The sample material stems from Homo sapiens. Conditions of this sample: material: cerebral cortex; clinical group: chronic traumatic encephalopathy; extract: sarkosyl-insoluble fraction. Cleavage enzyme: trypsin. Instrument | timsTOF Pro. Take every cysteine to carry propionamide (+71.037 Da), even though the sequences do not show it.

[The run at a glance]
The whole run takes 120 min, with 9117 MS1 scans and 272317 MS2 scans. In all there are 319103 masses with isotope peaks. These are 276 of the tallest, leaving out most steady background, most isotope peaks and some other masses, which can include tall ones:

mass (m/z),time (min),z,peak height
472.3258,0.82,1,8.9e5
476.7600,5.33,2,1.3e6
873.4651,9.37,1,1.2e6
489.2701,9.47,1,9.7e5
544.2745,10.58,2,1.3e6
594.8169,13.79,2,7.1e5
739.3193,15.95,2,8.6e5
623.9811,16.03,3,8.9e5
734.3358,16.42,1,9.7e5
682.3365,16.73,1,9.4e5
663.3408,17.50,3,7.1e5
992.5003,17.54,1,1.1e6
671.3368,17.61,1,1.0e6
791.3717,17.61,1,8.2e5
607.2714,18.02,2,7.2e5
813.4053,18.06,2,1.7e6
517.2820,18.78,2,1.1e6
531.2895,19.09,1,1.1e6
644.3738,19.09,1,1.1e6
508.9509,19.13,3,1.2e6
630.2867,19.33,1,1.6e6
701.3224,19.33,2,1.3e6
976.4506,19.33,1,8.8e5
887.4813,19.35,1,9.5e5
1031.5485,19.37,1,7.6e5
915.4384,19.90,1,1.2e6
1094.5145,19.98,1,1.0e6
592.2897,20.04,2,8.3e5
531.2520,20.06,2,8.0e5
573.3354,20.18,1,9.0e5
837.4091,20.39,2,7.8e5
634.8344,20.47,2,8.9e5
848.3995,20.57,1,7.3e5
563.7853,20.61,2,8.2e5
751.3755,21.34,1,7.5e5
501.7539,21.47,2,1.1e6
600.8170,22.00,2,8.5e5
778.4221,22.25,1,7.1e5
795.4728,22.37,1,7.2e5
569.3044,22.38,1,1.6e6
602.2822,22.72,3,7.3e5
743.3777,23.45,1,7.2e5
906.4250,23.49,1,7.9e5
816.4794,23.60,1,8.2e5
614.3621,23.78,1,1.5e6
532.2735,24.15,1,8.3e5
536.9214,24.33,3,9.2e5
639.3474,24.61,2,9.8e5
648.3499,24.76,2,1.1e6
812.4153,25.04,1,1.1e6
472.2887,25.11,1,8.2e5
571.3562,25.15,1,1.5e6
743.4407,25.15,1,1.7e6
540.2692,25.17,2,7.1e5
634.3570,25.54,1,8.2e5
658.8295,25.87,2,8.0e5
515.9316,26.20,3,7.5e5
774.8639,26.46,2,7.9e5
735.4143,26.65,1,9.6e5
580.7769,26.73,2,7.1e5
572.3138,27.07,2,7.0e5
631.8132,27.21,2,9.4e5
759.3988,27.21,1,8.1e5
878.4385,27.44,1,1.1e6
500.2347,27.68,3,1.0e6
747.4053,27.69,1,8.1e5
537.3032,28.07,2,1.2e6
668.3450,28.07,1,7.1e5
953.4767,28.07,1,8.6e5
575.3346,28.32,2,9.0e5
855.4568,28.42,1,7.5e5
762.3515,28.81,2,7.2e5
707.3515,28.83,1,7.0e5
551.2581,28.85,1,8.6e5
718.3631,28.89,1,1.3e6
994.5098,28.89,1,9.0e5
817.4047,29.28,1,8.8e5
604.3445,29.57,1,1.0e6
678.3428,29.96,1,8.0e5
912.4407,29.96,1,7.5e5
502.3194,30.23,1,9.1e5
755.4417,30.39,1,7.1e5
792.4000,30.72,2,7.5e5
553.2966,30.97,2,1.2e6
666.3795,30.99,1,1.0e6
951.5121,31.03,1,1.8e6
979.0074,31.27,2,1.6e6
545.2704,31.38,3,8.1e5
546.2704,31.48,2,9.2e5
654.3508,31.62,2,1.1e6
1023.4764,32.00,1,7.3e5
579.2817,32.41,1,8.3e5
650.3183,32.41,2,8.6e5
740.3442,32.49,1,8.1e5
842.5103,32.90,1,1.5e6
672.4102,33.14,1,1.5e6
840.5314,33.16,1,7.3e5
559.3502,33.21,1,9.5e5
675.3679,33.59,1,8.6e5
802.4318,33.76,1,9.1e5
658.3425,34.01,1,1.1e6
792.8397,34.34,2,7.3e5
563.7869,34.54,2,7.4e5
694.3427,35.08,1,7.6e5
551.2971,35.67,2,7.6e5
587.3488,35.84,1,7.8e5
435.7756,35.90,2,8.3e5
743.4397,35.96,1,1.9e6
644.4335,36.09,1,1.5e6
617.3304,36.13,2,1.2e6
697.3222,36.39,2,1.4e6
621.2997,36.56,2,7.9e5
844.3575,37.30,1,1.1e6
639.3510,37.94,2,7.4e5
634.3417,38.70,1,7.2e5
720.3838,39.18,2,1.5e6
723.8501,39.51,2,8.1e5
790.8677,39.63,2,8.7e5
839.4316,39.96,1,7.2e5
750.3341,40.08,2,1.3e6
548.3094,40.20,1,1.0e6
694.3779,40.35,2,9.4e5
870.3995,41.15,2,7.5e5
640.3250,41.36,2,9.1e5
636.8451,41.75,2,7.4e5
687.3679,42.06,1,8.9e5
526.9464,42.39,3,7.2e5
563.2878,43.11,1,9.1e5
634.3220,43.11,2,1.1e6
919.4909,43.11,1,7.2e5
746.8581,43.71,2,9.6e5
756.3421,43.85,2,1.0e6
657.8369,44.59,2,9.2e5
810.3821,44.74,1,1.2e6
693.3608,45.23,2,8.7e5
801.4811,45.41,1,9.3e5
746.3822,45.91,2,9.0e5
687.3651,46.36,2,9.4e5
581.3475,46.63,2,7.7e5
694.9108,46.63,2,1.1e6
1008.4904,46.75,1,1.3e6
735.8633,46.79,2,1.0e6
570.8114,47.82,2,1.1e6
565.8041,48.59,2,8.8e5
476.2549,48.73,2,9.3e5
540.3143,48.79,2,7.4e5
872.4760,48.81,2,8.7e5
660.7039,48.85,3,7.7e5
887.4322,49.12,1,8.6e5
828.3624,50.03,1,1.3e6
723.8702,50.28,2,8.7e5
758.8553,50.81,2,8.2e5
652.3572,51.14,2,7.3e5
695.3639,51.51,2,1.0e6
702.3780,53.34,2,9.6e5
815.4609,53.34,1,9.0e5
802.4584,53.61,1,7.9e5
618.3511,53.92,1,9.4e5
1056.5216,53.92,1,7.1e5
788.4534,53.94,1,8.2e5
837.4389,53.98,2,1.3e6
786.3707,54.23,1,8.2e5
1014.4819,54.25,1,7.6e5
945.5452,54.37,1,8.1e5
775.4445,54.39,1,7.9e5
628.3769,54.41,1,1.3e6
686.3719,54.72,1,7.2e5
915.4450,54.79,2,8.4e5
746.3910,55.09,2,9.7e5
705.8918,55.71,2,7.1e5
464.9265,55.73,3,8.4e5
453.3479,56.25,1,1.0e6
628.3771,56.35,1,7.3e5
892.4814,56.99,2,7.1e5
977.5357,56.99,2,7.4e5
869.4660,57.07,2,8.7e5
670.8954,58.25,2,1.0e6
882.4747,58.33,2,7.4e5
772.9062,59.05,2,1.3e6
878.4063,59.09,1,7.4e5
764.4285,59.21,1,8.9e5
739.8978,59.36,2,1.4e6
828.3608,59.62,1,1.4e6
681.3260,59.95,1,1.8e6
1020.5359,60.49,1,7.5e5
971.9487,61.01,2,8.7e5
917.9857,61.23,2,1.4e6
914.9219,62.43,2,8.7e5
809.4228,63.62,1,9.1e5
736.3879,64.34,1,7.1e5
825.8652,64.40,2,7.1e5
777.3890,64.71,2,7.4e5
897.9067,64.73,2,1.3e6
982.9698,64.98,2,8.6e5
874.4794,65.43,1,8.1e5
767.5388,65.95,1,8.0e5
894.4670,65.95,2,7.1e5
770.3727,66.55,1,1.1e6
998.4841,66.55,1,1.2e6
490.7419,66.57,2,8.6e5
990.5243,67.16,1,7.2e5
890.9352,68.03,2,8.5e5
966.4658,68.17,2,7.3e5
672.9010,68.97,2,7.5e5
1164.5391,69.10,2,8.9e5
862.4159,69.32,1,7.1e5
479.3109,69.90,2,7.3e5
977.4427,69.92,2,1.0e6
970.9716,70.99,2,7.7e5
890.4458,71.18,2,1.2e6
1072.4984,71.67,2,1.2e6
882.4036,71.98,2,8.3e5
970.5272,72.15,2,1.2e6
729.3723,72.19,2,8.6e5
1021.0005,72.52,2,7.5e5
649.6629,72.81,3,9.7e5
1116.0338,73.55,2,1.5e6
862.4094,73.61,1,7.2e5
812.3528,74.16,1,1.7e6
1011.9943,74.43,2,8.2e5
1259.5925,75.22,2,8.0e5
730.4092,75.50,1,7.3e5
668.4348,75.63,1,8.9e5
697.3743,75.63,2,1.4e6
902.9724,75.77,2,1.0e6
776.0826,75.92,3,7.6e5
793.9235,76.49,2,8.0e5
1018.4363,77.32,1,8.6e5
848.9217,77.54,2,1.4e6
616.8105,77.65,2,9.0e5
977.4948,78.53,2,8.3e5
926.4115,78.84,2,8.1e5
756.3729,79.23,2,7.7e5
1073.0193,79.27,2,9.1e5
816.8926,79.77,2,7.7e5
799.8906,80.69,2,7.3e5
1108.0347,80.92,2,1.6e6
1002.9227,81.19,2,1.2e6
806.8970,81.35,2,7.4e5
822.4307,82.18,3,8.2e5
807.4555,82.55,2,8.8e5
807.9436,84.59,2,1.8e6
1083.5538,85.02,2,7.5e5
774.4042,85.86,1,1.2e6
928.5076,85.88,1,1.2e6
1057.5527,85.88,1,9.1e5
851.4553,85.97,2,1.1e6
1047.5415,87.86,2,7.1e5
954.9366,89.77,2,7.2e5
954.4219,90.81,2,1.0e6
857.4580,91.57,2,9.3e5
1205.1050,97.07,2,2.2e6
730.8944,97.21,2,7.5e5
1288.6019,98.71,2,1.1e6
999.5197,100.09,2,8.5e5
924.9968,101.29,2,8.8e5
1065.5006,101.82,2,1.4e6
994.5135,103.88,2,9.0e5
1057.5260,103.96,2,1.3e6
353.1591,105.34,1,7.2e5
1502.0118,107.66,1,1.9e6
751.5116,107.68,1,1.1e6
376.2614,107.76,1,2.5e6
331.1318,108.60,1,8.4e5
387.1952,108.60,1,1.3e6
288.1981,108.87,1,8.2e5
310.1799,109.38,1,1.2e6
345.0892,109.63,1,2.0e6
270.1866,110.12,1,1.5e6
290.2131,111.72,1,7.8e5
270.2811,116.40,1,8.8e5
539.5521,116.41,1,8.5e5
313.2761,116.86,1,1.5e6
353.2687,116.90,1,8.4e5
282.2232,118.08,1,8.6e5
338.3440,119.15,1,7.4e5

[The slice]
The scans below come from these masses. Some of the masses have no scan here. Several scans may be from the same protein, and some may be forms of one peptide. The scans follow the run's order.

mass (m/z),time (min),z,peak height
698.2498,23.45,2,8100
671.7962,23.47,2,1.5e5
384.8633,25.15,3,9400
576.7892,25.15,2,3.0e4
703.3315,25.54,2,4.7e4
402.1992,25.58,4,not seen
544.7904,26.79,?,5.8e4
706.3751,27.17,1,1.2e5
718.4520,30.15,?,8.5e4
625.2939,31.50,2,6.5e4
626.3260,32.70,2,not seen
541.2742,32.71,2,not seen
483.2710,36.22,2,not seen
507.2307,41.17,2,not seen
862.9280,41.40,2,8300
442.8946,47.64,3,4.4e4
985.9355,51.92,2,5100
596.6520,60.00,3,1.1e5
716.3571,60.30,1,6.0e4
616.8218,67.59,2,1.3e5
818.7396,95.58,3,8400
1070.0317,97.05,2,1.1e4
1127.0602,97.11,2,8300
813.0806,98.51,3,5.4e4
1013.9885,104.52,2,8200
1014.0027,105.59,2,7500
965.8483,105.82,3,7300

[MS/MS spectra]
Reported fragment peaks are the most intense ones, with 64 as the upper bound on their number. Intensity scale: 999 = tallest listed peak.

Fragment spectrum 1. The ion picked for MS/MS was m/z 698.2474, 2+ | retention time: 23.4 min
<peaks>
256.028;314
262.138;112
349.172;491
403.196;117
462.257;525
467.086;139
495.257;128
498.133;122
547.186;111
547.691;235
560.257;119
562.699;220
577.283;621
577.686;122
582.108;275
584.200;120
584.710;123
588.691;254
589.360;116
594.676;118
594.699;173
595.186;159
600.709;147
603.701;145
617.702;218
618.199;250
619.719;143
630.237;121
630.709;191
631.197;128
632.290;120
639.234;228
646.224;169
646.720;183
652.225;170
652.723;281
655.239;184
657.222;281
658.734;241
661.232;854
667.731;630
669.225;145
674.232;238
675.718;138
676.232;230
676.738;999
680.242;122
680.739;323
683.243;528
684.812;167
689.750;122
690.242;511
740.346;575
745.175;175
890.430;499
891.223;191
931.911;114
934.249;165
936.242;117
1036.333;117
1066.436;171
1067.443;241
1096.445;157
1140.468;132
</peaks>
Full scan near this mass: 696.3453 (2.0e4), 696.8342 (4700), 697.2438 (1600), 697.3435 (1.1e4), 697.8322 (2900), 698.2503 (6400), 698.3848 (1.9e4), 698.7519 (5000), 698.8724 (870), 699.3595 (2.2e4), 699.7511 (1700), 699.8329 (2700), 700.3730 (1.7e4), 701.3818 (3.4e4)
Possible sequences:
  NNASTDYDLSDK with an iron(III) ion in place of three protons (+52.911 Da); the site is not settled [probable, 90%]
Peak annotations: 262.138 y2, 349.172 y3, 462.257 y4, 560.257 y5-NH3, 577.283 y5, 584.200 y10(2+), 740.346 y6, 934.249 b8

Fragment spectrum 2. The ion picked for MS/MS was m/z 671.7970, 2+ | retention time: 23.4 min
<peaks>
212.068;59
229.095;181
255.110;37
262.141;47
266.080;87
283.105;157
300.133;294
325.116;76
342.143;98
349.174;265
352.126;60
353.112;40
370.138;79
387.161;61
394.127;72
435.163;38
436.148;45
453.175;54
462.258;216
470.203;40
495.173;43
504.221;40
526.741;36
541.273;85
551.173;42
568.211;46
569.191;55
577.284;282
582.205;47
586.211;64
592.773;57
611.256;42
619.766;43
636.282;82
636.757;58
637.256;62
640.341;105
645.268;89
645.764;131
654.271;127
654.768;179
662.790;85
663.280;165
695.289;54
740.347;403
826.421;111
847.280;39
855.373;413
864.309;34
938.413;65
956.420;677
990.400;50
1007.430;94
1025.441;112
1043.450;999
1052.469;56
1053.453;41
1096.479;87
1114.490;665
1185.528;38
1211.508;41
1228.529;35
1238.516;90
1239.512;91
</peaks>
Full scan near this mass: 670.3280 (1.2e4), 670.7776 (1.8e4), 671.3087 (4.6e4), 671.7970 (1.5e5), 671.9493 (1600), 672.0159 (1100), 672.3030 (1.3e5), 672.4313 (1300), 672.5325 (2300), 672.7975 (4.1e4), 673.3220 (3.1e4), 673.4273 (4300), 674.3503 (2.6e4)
Against scan 1, this peptide measures about 52.90 Da lighter. The peaks in common include scan 1's y2, y3, y4, y5 and y6.
Possible sequences:
  NNASTDYDLSDK [confident, 99%]
Peak annotations: 212.068 b2-NH3, 229.095 b2, 262.141 y2, 283.105 b3-NH3, 300.133 b3, 349.174 y3, 370.138 b4-NH3, 387.161 b4, 394.127 int DYD, 462.258 y4, 470.203 b5-H2O, 495.173 int TDYD, 577.284 y5, 586.211 b6-NH3, 662.790 precursor-H2O(2+), 663.280 precursor-NH3(2+), 740.347 y6, 855.373 y7, 864.309 b8-NH3, 938.413 y8-H2O, 956.420 y8, 1025.441 y9-H2O, 1043.450 y9, 1096.479 y10-H2O, 1114.490 y10, 1211.508 y11-NH3, 1228.529 y11

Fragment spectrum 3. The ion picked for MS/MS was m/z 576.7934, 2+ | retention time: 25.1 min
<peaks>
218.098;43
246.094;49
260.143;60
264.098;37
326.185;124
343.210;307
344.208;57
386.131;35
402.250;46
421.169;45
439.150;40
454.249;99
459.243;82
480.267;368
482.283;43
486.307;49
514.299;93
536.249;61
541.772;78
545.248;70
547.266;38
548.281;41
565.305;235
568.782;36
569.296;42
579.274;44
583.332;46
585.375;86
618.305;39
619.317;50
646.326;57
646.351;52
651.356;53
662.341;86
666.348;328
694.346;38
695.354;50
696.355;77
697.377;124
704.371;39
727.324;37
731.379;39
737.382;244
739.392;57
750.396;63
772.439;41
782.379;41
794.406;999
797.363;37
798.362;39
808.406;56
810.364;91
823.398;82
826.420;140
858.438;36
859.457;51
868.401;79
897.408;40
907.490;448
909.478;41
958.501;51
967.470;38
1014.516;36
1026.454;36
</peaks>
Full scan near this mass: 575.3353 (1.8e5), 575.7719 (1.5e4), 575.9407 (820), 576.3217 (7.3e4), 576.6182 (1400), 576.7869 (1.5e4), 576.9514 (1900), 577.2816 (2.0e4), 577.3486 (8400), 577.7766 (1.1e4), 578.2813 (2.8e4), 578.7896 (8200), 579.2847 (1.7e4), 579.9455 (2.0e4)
Possible sequences:
  ACIGAWHPAR [confident, 99%]
Peak annotations: 218.098 a2, 246.094 b2, 326.185 y3-NH3, 343.210 y3, 454.249 y8(2+), 480.267 y4, 666.348 y5, 737.382 y6, 782.379 a7, 794.406 y7, 810.364 b7, 907.490 y8

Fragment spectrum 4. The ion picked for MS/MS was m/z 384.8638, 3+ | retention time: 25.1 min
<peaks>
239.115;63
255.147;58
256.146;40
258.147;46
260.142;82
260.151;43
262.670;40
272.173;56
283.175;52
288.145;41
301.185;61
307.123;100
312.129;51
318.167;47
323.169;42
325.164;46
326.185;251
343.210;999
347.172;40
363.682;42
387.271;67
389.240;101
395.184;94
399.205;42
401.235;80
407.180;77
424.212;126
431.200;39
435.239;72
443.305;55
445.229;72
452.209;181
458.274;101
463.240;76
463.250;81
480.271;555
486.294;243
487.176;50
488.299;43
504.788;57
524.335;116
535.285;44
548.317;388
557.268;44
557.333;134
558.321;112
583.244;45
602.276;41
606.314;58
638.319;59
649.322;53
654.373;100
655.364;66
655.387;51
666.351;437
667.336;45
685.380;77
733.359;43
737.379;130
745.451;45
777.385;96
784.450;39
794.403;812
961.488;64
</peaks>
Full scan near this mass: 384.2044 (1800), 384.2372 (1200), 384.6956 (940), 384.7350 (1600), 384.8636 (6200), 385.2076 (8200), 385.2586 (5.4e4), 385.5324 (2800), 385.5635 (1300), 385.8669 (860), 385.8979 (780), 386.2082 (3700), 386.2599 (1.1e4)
The same neutral mass as scan 3, at another charge and at about the same time. The peaks in common include that scan's y3, y4, y5, y6 and y7.
Possible sequences:
  ACIGAWHPAR [confident, 99%]
Peak annotations: 325.164 y5-NH3(2+), 326.185 y3-NH3, 343.210 y3, 395.184 int AWH, 452.209 int GAWH, 463.240 y4-NH3, 480.271 y4, 649.322 y5-NH3, 666.351 y5, 737.379 y6, 777.385 y7-NH3, 794.403 y7

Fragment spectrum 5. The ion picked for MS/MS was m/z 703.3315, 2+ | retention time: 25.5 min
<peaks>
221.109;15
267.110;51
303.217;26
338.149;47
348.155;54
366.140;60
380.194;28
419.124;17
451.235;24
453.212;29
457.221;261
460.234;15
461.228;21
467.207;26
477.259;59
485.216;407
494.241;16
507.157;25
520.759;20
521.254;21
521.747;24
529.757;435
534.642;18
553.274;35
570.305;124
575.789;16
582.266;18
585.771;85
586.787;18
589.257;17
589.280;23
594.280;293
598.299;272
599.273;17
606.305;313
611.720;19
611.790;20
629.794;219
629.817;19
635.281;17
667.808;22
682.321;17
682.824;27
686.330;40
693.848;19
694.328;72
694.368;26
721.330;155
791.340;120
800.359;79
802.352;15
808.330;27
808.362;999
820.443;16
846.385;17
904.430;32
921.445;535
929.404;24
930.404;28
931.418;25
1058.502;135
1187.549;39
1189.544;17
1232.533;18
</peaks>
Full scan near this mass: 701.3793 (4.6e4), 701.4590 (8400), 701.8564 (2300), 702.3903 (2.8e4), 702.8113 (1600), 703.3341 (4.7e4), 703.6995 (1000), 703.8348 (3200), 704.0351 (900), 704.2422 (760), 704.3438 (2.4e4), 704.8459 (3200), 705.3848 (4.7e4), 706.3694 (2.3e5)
Possible sequences:
  FAEHISDECKR [confident, 99%]
Peak annotations: 267.110 int EH, 303.217 y2, 338.149 int AEH, 348.155 b3, 380.194 int EHI, 419.124 int DEC, 453.212 int HISD, 457.221 a4, 460.234 y3-NH3, 461.228 y7(2+), 467.207 b4-H2O, 477.259 y3, 485.216 b4, 520.759 y8-H2O(2+), 529.757 y8(2+), 570.305 a5, 585.771 y9-NH3(2+), 589.280 y4-NH3, 594.280 y9(2+), 598.299 b5, 606.305 y4, 629.794 y10(2+), 694.328 precursor-H2O(2+), 721.330 y5, 791.340 y6-NH3, 800.359 b7, 808.362 y6, 904.430 y7-NH3, 921.445 y7, 929.404 b8, 930.404 b8 13C, 1058.502 y8, 1187.549 y9

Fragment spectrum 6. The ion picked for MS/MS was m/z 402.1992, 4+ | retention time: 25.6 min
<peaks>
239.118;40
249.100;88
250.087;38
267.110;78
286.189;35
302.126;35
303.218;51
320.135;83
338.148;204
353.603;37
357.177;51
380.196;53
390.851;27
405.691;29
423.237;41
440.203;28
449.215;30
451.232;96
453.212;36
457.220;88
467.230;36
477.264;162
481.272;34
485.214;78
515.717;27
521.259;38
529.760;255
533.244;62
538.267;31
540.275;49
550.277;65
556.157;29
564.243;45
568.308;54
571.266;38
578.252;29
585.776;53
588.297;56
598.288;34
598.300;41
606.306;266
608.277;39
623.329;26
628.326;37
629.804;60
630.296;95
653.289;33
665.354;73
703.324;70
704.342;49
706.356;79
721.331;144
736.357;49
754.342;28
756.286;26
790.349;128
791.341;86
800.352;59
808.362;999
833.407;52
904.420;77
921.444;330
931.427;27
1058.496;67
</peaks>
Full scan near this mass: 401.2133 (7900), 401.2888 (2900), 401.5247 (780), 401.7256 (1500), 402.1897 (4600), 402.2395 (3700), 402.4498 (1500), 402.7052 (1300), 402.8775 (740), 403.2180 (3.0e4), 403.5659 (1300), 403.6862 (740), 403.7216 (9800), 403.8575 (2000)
Against scan 5, this peptide measures about 200.12 Da heavier. The peaks in common include that scan's y3, y4, y5, y6, y7, y8, y8(2+) and y10(2+).
Possible sequences:
  TVFAEHISDECKR [confident, 99%]
Peak annotations: 249.100 int EH-H2O, 267.110 int EH, 286.189 y2-NH3, 303.218 y2, 320.135 int AEH-H2O, 338.148 int AEH, 380.196 int EHI, 451.232 int AEHI, 453.212 int HISD, 467.230 int EHIS, 477.264 y3, 485.214 int FAEH, 529.760 y8(2+), 588.297 y4-H2O, 606.306 y4, 629.804 y10(2+), 703.324 y11(2+), 721.331 y5, 790.349 y6-H2O, 791.341 y6-NH3, 808.362 y6, 904.420 y7-NH3, 921.444 y7, 1058.496 y8

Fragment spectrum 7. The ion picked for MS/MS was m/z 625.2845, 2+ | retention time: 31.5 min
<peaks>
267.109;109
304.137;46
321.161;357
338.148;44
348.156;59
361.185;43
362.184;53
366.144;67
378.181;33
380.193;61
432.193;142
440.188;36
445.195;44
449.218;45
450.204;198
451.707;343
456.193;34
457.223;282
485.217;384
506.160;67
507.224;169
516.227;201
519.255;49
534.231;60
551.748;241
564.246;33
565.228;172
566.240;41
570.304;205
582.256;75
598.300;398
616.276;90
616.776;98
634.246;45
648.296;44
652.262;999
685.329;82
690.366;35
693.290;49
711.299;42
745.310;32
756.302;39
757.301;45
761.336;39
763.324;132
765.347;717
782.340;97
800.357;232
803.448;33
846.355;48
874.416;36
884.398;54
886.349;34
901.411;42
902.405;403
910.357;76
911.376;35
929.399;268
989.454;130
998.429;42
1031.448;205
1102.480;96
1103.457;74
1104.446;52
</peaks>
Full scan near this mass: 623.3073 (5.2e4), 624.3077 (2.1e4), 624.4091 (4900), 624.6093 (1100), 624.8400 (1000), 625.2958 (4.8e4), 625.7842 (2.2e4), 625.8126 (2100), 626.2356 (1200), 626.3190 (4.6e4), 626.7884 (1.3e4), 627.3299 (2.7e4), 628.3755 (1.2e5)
Relative to scan 5, this peptide measures about 156.09 Da lighter. The peaks in common include scan 5's b3, b4, b5, b7 and b8. Shifted by that mass: that scan's y3 to 321.161 (y2 here), y4 to 450.204 (y3 here), y5 to 565.228 (y4 here), y6 to 652.262 (y5 here), y7 to 765.347 (y6 here).
Possible sequences:
  FAEHISDECK [confident, 99%]
Peak annotations: 267.109 int EH, 304.137 y2-NH3, 321.161 y2, 338.148 int AEH, 348.156 b3, 362.184 int EHI-H2O, 380.193 int EHI, 432.193 y3-H2O, 445.195 int ISDE, 450.204 y3, 451.707 y7(2+), 456.193 b8-H2O(2+), 457.223 a4, 485.217 b4, 507.224 y8-H2O(2+), 516.227 y8(2+), 551.748 y9(2+), 565.228 y4, 570.304 a5, 598.300 b5, 616.276 precursor-H2O(2+), 616.776 precursor-NH3(2+), 634.246 y5-H2O, 652.262 y5, 685.329 b6, 765.347 y6, 782.340 b7-H2O, 800.357 b7, 884.398 y7-H2O, 901.411 a8, 902.405 y7, 929.399 b8, 1031.448 y8, 1102.480 y9, 1103.457 b9

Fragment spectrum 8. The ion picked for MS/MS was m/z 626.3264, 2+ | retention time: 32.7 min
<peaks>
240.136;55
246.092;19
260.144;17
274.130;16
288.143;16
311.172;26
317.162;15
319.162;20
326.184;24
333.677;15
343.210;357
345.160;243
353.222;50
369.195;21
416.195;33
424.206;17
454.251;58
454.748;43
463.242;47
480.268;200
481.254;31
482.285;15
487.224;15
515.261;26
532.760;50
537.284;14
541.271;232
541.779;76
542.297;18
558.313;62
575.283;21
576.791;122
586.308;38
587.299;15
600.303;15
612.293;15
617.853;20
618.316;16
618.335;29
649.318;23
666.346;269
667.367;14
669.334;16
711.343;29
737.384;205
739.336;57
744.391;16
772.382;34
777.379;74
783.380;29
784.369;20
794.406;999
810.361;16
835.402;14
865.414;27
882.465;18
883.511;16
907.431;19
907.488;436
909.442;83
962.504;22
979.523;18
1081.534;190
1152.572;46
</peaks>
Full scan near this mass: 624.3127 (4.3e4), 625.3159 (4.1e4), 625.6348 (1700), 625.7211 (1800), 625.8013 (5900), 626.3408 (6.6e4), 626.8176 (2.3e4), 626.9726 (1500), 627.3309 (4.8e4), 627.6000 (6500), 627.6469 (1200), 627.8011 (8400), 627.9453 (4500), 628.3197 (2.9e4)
Relative to scan 3, the neutral mass is about 99.07 Da heavier. Recurring here: that scan's y3, y4, y5, y6, y7, y8 and y8(2+). Moved by the same mass: that scan's b2 to 345.160 (b3 here), b7 to 909.442 (b8 here).
Possible sequences:
  VACIGAWHPAR [confident, 99%]
Peak annotations: 246.092 int AC, 317.162 a3, 326.184 y3-NH3, 333.677 y5(2+), 343.210 y3, 345.160 b3, 369.195 y6(2+), 416.195 int ACIG, 454.251 y8(2+), 463.242 y4-NH3, 480.268 y4, 515.261 b5, 532.760 y9-NH3(2+), 541.271 y9(2+), 576.791 y10(2+), 586.308 b6, 649.318 y5-NH3, 666.346 y5, 737.384 y6, 744.391 a7, 772.382 b7, 777.379 y7-NH3, 794.406 y7, 907.488 y8, 909.442 b8, 1081.534 y9, 1152.572 y10

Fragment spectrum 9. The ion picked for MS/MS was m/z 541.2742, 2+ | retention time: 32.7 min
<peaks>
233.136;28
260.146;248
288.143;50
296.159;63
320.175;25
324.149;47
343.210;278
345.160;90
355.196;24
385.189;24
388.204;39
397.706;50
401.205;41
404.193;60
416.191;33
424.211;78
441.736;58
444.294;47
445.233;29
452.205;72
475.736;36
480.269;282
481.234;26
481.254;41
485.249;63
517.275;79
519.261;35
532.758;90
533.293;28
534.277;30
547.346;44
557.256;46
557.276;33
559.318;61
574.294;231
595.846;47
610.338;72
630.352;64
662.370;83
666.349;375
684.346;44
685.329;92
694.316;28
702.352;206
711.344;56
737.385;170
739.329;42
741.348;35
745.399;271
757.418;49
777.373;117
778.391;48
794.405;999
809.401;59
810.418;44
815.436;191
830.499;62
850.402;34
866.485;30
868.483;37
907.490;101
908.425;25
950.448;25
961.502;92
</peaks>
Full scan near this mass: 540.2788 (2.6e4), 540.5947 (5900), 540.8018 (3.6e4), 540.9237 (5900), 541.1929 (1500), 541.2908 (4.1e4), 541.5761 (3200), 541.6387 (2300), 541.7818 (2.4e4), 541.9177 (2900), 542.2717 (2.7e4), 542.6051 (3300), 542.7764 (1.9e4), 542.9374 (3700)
Against scan 4, this peptide measures about 71.04 Da lighter. Recurring here: scan 4's y3, y4, y5, y6 and y7.
Possible sequences:
  CIGAWHPAR [confident, 99%]
Peak annotations: 260.146 a2, 288.143 b2, 343.210 y3, 345.160 b3, 388.204 a4, 397.706 y7(2+), 416.191 b4, 452.205 int GAWH, 480.269 y4, 532.758 precursor-NH3(2+), 666.349 y5, 711.344 a6, 737.385 y6, 739.329 b6, 777.373 y7-NH3, 794.405 y7, 907.490 y8

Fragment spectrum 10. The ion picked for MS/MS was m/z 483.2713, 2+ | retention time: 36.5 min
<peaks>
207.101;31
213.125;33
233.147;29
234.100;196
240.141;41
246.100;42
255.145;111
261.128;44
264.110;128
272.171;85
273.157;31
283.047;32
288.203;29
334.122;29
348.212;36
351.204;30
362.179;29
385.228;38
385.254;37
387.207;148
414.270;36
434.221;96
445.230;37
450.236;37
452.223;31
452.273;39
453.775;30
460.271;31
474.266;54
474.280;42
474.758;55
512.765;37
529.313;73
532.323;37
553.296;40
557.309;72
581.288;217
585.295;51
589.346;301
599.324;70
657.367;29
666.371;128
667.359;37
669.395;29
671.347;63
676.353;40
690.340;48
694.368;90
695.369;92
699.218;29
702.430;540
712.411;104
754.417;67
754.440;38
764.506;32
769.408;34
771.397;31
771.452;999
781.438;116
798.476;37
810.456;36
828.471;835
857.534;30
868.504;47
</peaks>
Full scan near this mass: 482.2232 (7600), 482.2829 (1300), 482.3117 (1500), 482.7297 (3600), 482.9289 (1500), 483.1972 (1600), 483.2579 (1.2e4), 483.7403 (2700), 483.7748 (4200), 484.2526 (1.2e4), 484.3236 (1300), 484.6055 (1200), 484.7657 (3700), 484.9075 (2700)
Possible sequences:
  HGS(-h2o)LGFLPR [probable, 90%]
Peak annotations: 246.100 b3-H2O, 255.145 y2-NH3, 264.110 b3, 272.171 y2, 385.254 y3, 387.207 b8-H2O(2+), 434.221 b5, 474.266 precursor-H2O(2+), 474.758 precursor-NH3(2+), 532.323 y4, 581.288 b6, 589.346 y5, 666.371 a7, 676.353 b7-H2O, 694.368 b7, 702.430 y6, 754.417 y7-NH3, 771.452 y7, 810.456 y8-H2O, 828.471 y8

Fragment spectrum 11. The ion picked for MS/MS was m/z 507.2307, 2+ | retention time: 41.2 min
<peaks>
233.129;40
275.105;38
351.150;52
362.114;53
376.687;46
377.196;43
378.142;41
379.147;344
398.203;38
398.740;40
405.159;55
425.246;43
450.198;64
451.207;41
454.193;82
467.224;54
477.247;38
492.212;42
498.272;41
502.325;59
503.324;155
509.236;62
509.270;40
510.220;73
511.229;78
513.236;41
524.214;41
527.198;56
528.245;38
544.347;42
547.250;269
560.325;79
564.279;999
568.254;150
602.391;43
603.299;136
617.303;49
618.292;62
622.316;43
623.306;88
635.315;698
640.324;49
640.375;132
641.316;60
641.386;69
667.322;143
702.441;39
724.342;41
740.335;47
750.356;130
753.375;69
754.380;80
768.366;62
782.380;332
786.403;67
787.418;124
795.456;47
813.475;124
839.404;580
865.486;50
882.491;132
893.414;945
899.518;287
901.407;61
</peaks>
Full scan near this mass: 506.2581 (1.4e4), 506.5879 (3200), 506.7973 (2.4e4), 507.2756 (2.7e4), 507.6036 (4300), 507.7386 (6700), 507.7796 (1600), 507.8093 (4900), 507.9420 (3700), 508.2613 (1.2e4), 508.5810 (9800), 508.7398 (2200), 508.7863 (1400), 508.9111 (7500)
Possible sequences:
  CGFAPYER [confident, 99%]
Peak annotations: 351.150 a3, 379.147 b3, 450.198 y3-NH3, 467.224 y3, 547.250 y4-NH3, 564.279 y4, 617.303 y5-H2O, 618.292 y5-NH3, 635.315 y5, 782.380 y6, 839.404 y7

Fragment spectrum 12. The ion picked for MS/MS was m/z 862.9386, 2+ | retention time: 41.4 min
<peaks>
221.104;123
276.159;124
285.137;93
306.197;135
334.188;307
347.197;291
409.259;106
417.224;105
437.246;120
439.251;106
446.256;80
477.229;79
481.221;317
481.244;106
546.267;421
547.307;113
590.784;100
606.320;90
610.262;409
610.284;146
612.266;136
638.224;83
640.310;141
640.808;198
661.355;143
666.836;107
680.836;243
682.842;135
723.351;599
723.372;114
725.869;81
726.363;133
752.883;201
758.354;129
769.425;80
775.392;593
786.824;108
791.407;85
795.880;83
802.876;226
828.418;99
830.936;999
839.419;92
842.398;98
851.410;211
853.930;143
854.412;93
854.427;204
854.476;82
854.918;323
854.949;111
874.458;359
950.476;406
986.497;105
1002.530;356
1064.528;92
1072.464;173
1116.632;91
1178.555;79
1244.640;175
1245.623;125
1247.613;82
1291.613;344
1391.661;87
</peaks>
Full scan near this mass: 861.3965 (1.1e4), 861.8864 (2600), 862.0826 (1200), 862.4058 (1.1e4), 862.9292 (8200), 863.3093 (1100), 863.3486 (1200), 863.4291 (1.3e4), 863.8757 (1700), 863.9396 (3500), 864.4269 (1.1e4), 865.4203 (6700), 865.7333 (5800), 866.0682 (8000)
Possible sequences:
  (fo)-AHLMEIQVNGGTVAEK [probable, 85%]
  other [unlikely, 15%]
Peak annotations: 276.159 y2, 347.197 y3, 446.256 y4, 481.221 b4, 547.307 y5, 610.262 b5, 640.310 b12(2+), 640.808 b12(2+) 13C, 661.355 y7, 680.836 b13-H2O(2+), 723.351 b6, 758.354 y8-NH3, 775.392 y8, 851.410 b7, 853.930 precursor-H2O(2+), 854.427 precursor-NH3(2+), 874.458 y9, 950.476 b8, 1002.530 y10, 1064.528 b9, 1178.555 b11, 1244.640 y12

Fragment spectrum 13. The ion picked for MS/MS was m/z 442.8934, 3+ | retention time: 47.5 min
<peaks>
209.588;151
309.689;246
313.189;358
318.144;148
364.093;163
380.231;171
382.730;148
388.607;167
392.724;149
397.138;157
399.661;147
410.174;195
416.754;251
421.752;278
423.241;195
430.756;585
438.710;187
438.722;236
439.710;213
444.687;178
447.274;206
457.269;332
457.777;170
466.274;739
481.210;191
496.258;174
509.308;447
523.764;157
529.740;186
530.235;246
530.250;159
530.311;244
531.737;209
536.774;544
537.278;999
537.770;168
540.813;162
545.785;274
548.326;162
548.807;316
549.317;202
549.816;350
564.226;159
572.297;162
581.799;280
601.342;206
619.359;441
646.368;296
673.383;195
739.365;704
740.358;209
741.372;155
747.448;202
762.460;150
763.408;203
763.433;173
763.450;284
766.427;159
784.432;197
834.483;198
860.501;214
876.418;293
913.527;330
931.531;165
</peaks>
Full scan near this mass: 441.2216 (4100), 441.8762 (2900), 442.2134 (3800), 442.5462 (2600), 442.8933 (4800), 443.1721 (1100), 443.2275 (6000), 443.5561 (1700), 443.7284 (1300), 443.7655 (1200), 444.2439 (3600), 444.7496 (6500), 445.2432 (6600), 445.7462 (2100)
Possible sequences:
  DDPSKPVHLTAF [possible, 45%]
  other [possible, 55%]
Peak annotations: 392.724 y7(2+), 397.138 b4-H2O, 438.710 b8(2+), 536.774 b10-H2O(2+), 545.785 b10(2+), 548.807 y10(2+), 572.297 b11-H2O(2+), 739.365 b7, 766.427 y7-H2O, 784.432 y7, 876.418 b8

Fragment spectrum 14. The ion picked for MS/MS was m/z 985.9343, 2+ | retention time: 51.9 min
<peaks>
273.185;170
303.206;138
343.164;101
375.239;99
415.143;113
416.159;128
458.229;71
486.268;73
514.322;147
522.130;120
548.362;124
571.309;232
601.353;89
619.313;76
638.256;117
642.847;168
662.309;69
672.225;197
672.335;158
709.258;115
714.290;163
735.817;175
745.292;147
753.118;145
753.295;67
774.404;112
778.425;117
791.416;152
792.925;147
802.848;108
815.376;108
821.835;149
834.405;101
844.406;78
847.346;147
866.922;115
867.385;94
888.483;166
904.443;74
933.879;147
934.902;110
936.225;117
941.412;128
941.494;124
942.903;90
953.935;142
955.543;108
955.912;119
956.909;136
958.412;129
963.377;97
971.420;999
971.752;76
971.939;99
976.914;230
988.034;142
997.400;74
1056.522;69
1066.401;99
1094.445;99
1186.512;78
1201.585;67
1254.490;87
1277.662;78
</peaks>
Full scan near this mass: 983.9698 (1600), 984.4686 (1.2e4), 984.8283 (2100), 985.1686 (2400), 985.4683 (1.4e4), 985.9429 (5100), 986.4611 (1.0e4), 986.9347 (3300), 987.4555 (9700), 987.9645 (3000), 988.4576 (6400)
Possible sequences: unknown

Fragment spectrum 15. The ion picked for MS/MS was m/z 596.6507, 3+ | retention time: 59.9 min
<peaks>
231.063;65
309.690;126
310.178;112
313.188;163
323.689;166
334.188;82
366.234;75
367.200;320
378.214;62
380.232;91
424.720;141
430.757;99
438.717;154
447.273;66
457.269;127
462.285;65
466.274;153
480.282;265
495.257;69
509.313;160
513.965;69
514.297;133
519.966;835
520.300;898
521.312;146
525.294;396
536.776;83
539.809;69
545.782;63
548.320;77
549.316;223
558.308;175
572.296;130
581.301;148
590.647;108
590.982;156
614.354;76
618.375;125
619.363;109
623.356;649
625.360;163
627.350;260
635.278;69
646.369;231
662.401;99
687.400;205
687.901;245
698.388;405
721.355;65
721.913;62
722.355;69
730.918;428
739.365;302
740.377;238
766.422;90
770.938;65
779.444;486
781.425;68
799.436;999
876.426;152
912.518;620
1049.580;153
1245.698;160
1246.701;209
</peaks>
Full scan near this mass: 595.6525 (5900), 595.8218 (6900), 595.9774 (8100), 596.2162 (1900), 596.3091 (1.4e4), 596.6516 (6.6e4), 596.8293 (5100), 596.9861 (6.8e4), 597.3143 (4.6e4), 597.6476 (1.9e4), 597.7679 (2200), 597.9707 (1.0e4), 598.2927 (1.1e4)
Possible sequences:
  DDPSKPVHLTAFLGYK [confident, 99%]
Peak annotations: 231.063 b2, 310.178 y2, 313.188 int PSK, 334.188 int PVH, 367.200 y3, 438.717 b8(2+), 447.273 int PVHL, 462.285 int KPVH, 480.282 y4, 495.257 b9(2+), 509.313 int PSKPV, 519.966 y14(3+), 520.300 y14(3+) 13C, 525.294 y9(2+), 536.776 b10-H2O(2+), 545.782 b10(2+), 548.320 int PVHLT, 558.308 y15(3+), 572.296 b11-H2O(2+), 581.301 b11(2+), 590.647 precursor-H2O(3+), 590.982 precursor-NH3(3+), 614.354 y11-H2O(2+), 623.356 y11(2+), 627.350 y5, 646.369 int PSKPVH, 687.400 y12(2+), 687.901 y12(2+) 13C, 698.388 y6, 721.355 b7-H2O, 721.913 y13-H2O(2+), 730.918 y13(2+), 739.365 b7, 770.938 y14-NH3(2+), 779.444 y14(2+), 781.425 y7-H2O, 799.436 y7, 876.426 b8, 912.518 y8, 1049.580 y9, 1245.698 y11, 1246.701 y11 13C

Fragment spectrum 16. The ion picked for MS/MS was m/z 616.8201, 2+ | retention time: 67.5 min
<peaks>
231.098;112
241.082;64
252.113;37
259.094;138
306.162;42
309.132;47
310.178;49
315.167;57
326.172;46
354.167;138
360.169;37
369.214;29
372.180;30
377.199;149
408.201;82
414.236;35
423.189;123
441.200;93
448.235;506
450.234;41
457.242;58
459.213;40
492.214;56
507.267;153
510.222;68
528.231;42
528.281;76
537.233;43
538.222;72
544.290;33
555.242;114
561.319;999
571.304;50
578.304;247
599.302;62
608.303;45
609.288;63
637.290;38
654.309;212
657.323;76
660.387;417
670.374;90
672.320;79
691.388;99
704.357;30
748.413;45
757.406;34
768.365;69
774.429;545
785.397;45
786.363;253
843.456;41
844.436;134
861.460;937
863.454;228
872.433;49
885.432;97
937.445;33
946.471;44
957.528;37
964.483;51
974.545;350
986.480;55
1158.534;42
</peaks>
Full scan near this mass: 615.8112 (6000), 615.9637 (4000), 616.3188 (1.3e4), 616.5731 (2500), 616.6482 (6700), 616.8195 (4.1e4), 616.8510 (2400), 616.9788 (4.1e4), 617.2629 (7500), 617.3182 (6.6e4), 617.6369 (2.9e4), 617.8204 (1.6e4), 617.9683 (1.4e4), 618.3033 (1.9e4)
Possible sequences:
  EELSNVLAAMR [confident, 99%]
Peak annotations: 231.098 a2, 241.082 b2-H2O, 259.094 b2, 306.162 y2, 315.167 int LSN, 354.167 b3-H2O, 360.169 y3-NH3, 372.180 b3, 377.199 y3, 414.236 int LSNV, 441.200 b4-H2O, 448.235 y4, 459.213 b4, 544.290 y5-NH3, 555.242 b5-H2O, 561.319 y5, 608.303 precursor-NH3(2+), 654.309 b6-H2O, 660.387 y6, 672.320 b6, 757.406 y7-NH3, 768.365 b7-NH3, 774.429 y7, 785.397 b7, 843.456 y8-H2O, 844.436 y8-NH3, 861.460 y8, 957.528 y9-NH3, 974.545 y9
Likely interfering peptide: NHGVVALGDTVEEAFYK (3+, m/z 616.98): 309.132 b3, 310.178 y2, 408.201 b4, 457.242 y3, 507.267 b5, 528.281 y4, 578.304 b6, 657.323 y5, 691.388 b7, 748.413 b8, 786.363 y6, 885.432 y7, 964.483 b10, 986.480 y8, 1158.534 y10

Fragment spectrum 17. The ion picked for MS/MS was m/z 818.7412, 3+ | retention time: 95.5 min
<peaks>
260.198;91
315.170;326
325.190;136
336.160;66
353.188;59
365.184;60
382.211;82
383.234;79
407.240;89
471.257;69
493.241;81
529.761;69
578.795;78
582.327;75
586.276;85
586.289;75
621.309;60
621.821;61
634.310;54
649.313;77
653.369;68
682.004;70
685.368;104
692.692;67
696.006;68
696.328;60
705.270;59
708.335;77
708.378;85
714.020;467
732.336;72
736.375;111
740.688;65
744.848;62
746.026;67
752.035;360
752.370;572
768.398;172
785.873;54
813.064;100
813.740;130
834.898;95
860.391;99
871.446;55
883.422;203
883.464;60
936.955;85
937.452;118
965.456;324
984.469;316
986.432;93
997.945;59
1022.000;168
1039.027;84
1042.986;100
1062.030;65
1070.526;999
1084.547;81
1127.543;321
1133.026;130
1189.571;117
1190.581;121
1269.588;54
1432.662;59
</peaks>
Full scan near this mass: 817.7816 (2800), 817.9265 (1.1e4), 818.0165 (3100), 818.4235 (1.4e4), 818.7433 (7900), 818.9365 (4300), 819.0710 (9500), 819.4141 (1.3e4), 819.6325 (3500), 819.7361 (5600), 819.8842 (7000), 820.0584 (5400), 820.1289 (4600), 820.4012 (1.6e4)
Possible sequences:
  SINPLGGFVHYGEVTN(deam)DFVM(ox)LK [confident, 99%]
Peak annotations: 260.198 y2, 315.170 b3, 325.190 int INP, 382.211 int NPLG, 407.240 y3, 582.327 b6, 621.821 b12(2+), 653.369 y5, 708.335 y12-NH3(2+), 714.020 y19(3+), 752.035 y20(3+), 752.370 y20(3+) 13C, 768.398 y6, 813.064 precursor-NH3(3+), 834.898 y14(2+), 883.422 y7, 936.955 y16(2+), 937.452 y16(2+) 13C, 965.456 y17(2+), 984.469 y8, 1022.000 y18(2+), 1062.030 y19-NH3(2+), 1070.526 y19(2+), 1127.543 y20(2+), 1269.588 y11, 1432.662 y12

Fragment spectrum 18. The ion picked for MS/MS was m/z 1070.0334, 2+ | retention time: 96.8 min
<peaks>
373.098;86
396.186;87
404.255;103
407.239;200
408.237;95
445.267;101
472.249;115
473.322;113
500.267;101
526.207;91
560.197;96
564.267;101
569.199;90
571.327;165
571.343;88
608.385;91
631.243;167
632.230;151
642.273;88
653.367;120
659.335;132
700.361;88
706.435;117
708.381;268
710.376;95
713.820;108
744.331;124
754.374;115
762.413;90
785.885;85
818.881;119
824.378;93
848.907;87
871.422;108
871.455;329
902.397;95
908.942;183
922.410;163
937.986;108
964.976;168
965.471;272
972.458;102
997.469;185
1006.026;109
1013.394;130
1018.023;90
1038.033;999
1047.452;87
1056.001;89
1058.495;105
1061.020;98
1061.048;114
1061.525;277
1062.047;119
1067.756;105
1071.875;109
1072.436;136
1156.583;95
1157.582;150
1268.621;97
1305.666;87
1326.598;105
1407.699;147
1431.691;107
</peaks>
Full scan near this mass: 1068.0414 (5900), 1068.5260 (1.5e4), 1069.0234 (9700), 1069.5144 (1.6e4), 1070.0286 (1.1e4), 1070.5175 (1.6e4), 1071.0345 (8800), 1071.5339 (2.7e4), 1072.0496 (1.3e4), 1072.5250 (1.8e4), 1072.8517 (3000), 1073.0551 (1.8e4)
Possible sequences:
  PLGGFVHYGEVTNDFVM(ox)LK [probable, 90%]
Peak annotations: 407.239 y3, 472.249 b5, 571.327 b6, 653.367 y5, 708.381 b7, 871.455 b8, 964.976 y17(2+), 965.471 y8-H2O, 1038.033 precursor-CH4SO(2+), 1061.020 precursor-H2O(2+), 1061.525 precursor-NH3(2+), 1156.583 b11, 1268.621 y11, 1431.691 y12

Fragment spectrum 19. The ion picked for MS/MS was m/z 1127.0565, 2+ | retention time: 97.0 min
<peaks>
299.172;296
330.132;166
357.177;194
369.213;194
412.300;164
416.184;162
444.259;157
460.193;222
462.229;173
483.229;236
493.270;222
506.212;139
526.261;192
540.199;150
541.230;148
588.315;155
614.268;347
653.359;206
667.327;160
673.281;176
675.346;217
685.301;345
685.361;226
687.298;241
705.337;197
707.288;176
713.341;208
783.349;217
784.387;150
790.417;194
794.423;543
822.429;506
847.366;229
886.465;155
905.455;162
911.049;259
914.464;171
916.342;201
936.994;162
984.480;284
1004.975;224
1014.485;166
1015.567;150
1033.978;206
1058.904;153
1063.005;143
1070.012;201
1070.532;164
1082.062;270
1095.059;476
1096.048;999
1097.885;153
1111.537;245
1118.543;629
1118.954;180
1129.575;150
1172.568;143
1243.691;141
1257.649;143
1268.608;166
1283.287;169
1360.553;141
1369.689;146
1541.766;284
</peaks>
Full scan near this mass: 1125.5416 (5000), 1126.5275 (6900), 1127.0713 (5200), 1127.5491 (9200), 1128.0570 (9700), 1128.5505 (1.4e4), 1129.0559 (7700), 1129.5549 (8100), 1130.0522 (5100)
Possible sequences:
  NPLGGFVHYGEVTNDFVM(ox)LK [possible, 40%]
  other [possible, 60%]
Peak annotations: 653.359 y5, 685.361 b7, 794.423 a8, 822.429 b8, 1070.012 y19(2+), 1118.543 precursor-NH3(2+), 1268.608 y11

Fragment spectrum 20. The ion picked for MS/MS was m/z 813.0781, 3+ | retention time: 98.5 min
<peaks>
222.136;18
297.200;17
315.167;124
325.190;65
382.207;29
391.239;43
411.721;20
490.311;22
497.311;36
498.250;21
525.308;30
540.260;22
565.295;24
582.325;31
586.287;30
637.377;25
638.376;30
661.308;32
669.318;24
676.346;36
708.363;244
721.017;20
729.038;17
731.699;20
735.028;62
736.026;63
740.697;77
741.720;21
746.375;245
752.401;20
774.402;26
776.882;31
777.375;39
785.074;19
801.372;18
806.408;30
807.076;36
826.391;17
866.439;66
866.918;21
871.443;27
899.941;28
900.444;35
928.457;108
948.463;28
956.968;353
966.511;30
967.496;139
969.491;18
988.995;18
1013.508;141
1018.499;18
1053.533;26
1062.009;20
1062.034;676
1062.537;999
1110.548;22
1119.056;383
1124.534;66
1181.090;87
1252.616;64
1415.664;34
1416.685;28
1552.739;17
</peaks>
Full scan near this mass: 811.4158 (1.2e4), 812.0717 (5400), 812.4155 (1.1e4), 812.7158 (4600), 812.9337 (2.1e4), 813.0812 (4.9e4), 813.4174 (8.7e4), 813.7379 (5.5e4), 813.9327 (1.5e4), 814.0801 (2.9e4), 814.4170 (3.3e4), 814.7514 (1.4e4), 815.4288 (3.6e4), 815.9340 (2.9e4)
Compared with scan 17, this peptide measures about 16.99 Da lighter. Shared peaks include scan 17's b3 and b6. Shifted by that mass, divided by the ion's charge: that scan's y7 to 866.439, y8 to 967.496, y11 to 1252.616, y12 to 1415.664, y16(2+) to 928.457.
Possible sequences:
  SINPLGGFVHYGEVTNDFVMLK [confident, 99%]
Peak annotations: 315.167 b3, 325.190 int INP, 382.207 int NPLG, 391.239 y3, 490.311 y4, 497.311 a5, 525.308 b5, 565.295 b6-NH3, 582.325 b6, 637.377 y5, 708.363 y19(3+), 746.375 y20(3+), 752.401 y6, 776.882 y13(2+), 807.076 precursor-H2O(3+), 866.439 y7, 899.941 y15(2+), 900.444 y15(2+) 13C, 928.457 y16(2+), 948.463 y17-NH3(2+), 956.968 y17(2+), 967.496 y8, 1013.508 y18(2+), 1053.533 y19-NH3(2+), 1062.034 y19(2+), 1062.537 y19(2+) 13C, 1110.548 y20-NH3(2+), 1119.056 y20(2+), 1252.616 y11, 1415.664 y12, 1552.739 y13

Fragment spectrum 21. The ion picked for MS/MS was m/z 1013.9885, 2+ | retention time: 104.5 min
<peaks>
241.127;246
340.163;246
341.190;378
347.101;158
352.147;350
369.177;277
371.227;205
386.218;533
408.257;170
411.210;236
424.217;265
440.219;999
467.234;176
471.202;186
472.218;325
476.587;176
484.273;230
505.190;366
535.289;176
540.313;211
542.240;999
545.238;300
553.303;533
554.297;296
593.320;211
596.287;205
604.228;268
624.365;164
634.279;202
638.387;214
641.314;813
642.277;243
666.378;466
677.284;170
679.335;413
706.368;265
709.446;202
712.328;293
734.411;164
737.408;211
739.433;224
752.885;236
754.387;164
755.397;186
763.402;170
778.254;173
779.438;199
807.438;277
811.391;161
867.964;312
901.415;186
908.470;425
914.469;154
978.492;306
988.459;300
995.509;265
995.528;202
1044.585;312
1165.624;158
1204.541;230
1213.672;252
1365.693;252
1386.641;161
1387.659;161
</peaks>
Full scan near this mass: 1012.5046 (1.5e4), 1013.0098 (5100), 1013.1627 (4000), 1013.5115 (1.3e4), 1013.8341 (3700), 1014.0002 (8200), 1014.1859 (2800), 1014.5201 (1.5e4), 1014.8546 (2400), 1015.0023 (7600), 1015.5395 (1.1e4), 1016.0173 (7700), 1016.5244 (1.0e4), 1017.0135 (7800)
Possible sequences:
  (ac)-ADLEAVLADVSYLM(ox)AMEK [possible, 45%]
  (ac)-ADLEAVLADVSYLMAM(ox)EK [possible, 45%]
The peaks do not settle the modification site.
Peak annotations, taking the likeliest candidate: 471.202 b4, 542.240 b5, 641.314 b6, 754.387 b7, 807.438 b8-H2O, 901.415 y7, 988.459 y8, 1386.641 y12

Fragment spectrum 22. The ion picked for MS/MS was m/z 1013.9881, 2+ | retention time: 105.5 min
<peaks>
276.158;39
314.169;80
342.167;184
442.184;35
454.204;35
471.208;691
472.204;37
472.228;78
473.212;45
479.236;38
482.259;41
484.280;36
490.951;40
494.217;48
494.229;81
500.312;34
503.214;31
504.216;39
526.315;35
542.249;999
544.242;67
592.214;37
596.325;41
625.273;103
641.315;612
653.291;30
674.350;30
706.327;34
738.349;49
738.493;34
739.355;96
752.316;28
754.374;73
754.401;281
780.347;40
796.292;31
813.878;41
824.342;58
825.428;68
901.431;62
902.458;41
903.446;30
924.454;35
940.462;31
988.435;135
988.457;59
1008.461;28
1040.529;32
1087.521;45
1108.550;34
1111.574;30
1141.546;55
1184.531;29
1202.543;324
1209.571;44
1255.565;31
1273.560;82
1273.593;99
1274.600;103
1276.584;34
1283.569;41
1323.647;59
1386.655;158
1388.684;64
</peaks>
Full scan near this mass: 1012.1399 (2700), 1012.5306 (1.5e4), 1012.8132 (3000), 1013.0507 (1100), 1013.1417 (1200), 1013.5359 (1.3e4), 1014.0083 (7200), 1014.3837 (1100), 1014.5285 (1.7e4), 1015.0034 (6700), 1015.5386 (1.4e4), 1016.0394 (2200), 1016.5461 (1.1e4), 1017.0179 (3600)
Possible sequences:
  (ac)-ADLEAVLADVSYLMAM(ox)EK [probable, 90%]
  (ac)-ADLEAVLADVSYLM(ox)AMEK [unlikely, 5%]
The peaks do not settle the modification site.
Peak annotations, taking the likeliest candidate: 276.158 y2, 314.169 a3, 342.167 b3, 471.208 b4, 479.236 int YLMA, 494.229 y4, 542.249 b5, 625.273 y5, 641.315 b6, 738.349 y6, 754.401 b7, 825.428 b8, 901.431 y7, 924.454 y8-CH4SO, 940.462 b9, 988.457 y8, 1087.521 y9, 1108.550 b11-H2O, 1184.531 y10-H2O, 1202.543 y10, 1255.565 y11-H2O, 1273.593 y11, 1274.600 y11 13C, 1386.655 y12

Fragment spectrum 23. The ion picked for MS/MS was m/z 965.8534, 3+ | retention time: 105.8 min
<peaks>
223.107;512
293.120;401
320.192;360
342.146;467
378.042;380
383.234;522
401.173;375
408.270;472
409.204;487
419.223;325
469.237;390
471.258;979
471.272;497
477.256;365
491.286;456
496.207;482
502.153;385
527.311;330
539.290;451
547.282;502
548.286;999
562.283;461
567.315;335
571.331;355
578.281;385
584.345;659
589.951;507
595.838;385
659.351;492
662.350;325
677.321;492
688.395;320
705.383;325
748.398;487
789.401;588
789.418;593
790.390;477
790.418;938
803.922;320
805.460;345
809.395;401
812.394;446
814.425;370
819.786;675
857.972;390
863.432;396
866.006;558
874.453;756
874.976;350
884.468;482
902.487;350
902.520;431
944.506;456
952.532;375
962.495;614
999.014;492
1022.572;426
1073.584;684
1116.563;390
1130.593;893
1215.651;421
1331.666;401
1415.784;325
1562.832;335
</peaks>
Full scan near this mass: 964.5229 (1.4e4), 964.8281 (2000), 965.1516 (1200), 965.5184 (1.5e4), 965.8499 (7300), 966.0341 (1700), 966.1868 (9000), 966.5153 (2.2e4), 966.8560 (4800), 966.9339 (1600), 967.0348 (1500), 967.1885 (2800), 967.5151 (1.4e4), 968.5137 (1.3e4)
Possible sequences:
  VGATAAVYSAAILEYLTAEVLELAGNASK [probable, 90%]
Peak annotations: 419.223 y4, 471.258 b6, 547.282 y6, 789.418 y8, 884.468 y9-H2O, 902.487 y9, 962.495 b11, 1073.584 y21-NH3(2+), 1130.593 y11, 1415.784 y14

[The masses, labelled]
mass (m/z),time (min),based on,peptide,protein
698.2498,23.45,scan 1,"NNASTDYDLSDK, carrying an iron(III) ion in place of three protons (+52.911 Da) at an undetermined site",RPL3
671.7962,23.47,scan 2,NNASTDYDLSDK,RPL3
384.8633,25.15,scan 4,ACIGAWHPAR,RPL3 (or a close relative)
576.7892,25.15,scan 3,ACIGAWHPAR,RPL3 (or a close relative)
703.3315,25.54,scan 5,FAEHISDECKR,RPL3
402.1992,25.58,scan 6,TVFAEHISDECKR,RPL3
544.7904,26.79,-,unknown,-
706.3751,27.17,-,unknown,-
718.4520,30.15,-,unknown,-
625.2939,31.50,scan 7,FAEHISDECK,RPL3
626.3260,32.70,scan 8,VACIGAWHPAR,RPL3 (or a close relative)
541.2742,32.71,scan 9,CIGAWHPAR,RPL3 (or a close relative)
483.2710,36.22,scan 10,HGS(-h2o)LGFLPR,RPL3
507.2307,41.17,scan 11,CGFAPYER,RPL36
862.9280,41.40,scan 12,(fo)-AHLMEIQVNGGTVAEK,RPL3
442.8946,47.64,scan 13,DDPSKPVHLTAF (only a guess),"RPL3, if the peptide is right"
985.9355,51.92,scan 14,unknown,-
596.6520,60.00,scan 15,DDPSKPVHLTAFLGYK,RPL3
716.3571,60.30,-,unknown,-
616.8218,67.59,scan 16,EELSNVLAAMR,RPL36
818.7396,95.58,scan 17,SINPLGGFVHYGEVTN(deam)DFVM(ox)LK,RPL3
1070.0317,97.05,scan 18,PLGGFVHYGEVTNDFVM(ox)LK,RPL3
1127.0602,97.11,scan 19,NPLGGFVHYGEVTNDFVM(ox)LK (only a guess),"RPL3, if the peptide is right"
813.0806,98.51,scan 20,SINPLGGFVHYGEVTNDFVMLK,RPL3
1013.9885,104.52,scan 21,(ac)-ADLEAVLADVSYLM(ox)AMEK (site uncertain),GRK2 (or a close relative)
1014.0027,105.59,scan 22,(ac)-ADLEAVLADVSYLMAM(ox)EK (site uncertain),GRK2 (or a close relative)
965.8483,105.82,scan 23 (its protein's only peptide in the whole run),VGATAAVYSAAILEYLTAEVLELAGNASK,H2AZ1 (or a close relative) (rests on one peptide)

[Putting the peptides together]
- Scans 1, 2, 3, 4, 5, 6, 7, 8, 9, 10, 12, 15, 17, 18 and 20: 12 peptides of Large ribosomal subunit protein uL3 (RPL3, P39023). These scans cover residues 11-19, 35-50, 104-116, 178-193, 251-261 and 301-334 of its 403 residues. 3 of the peptides could also come from a close relative. Scans 13 and 19 may belong here too.
- Scans 11 and 16: 2 peptides of Large ribosomal subunit protein eL36 (RPL36, Q9Y3U8). These scans cover residues 48-55 and 88-98 of its 105 residues.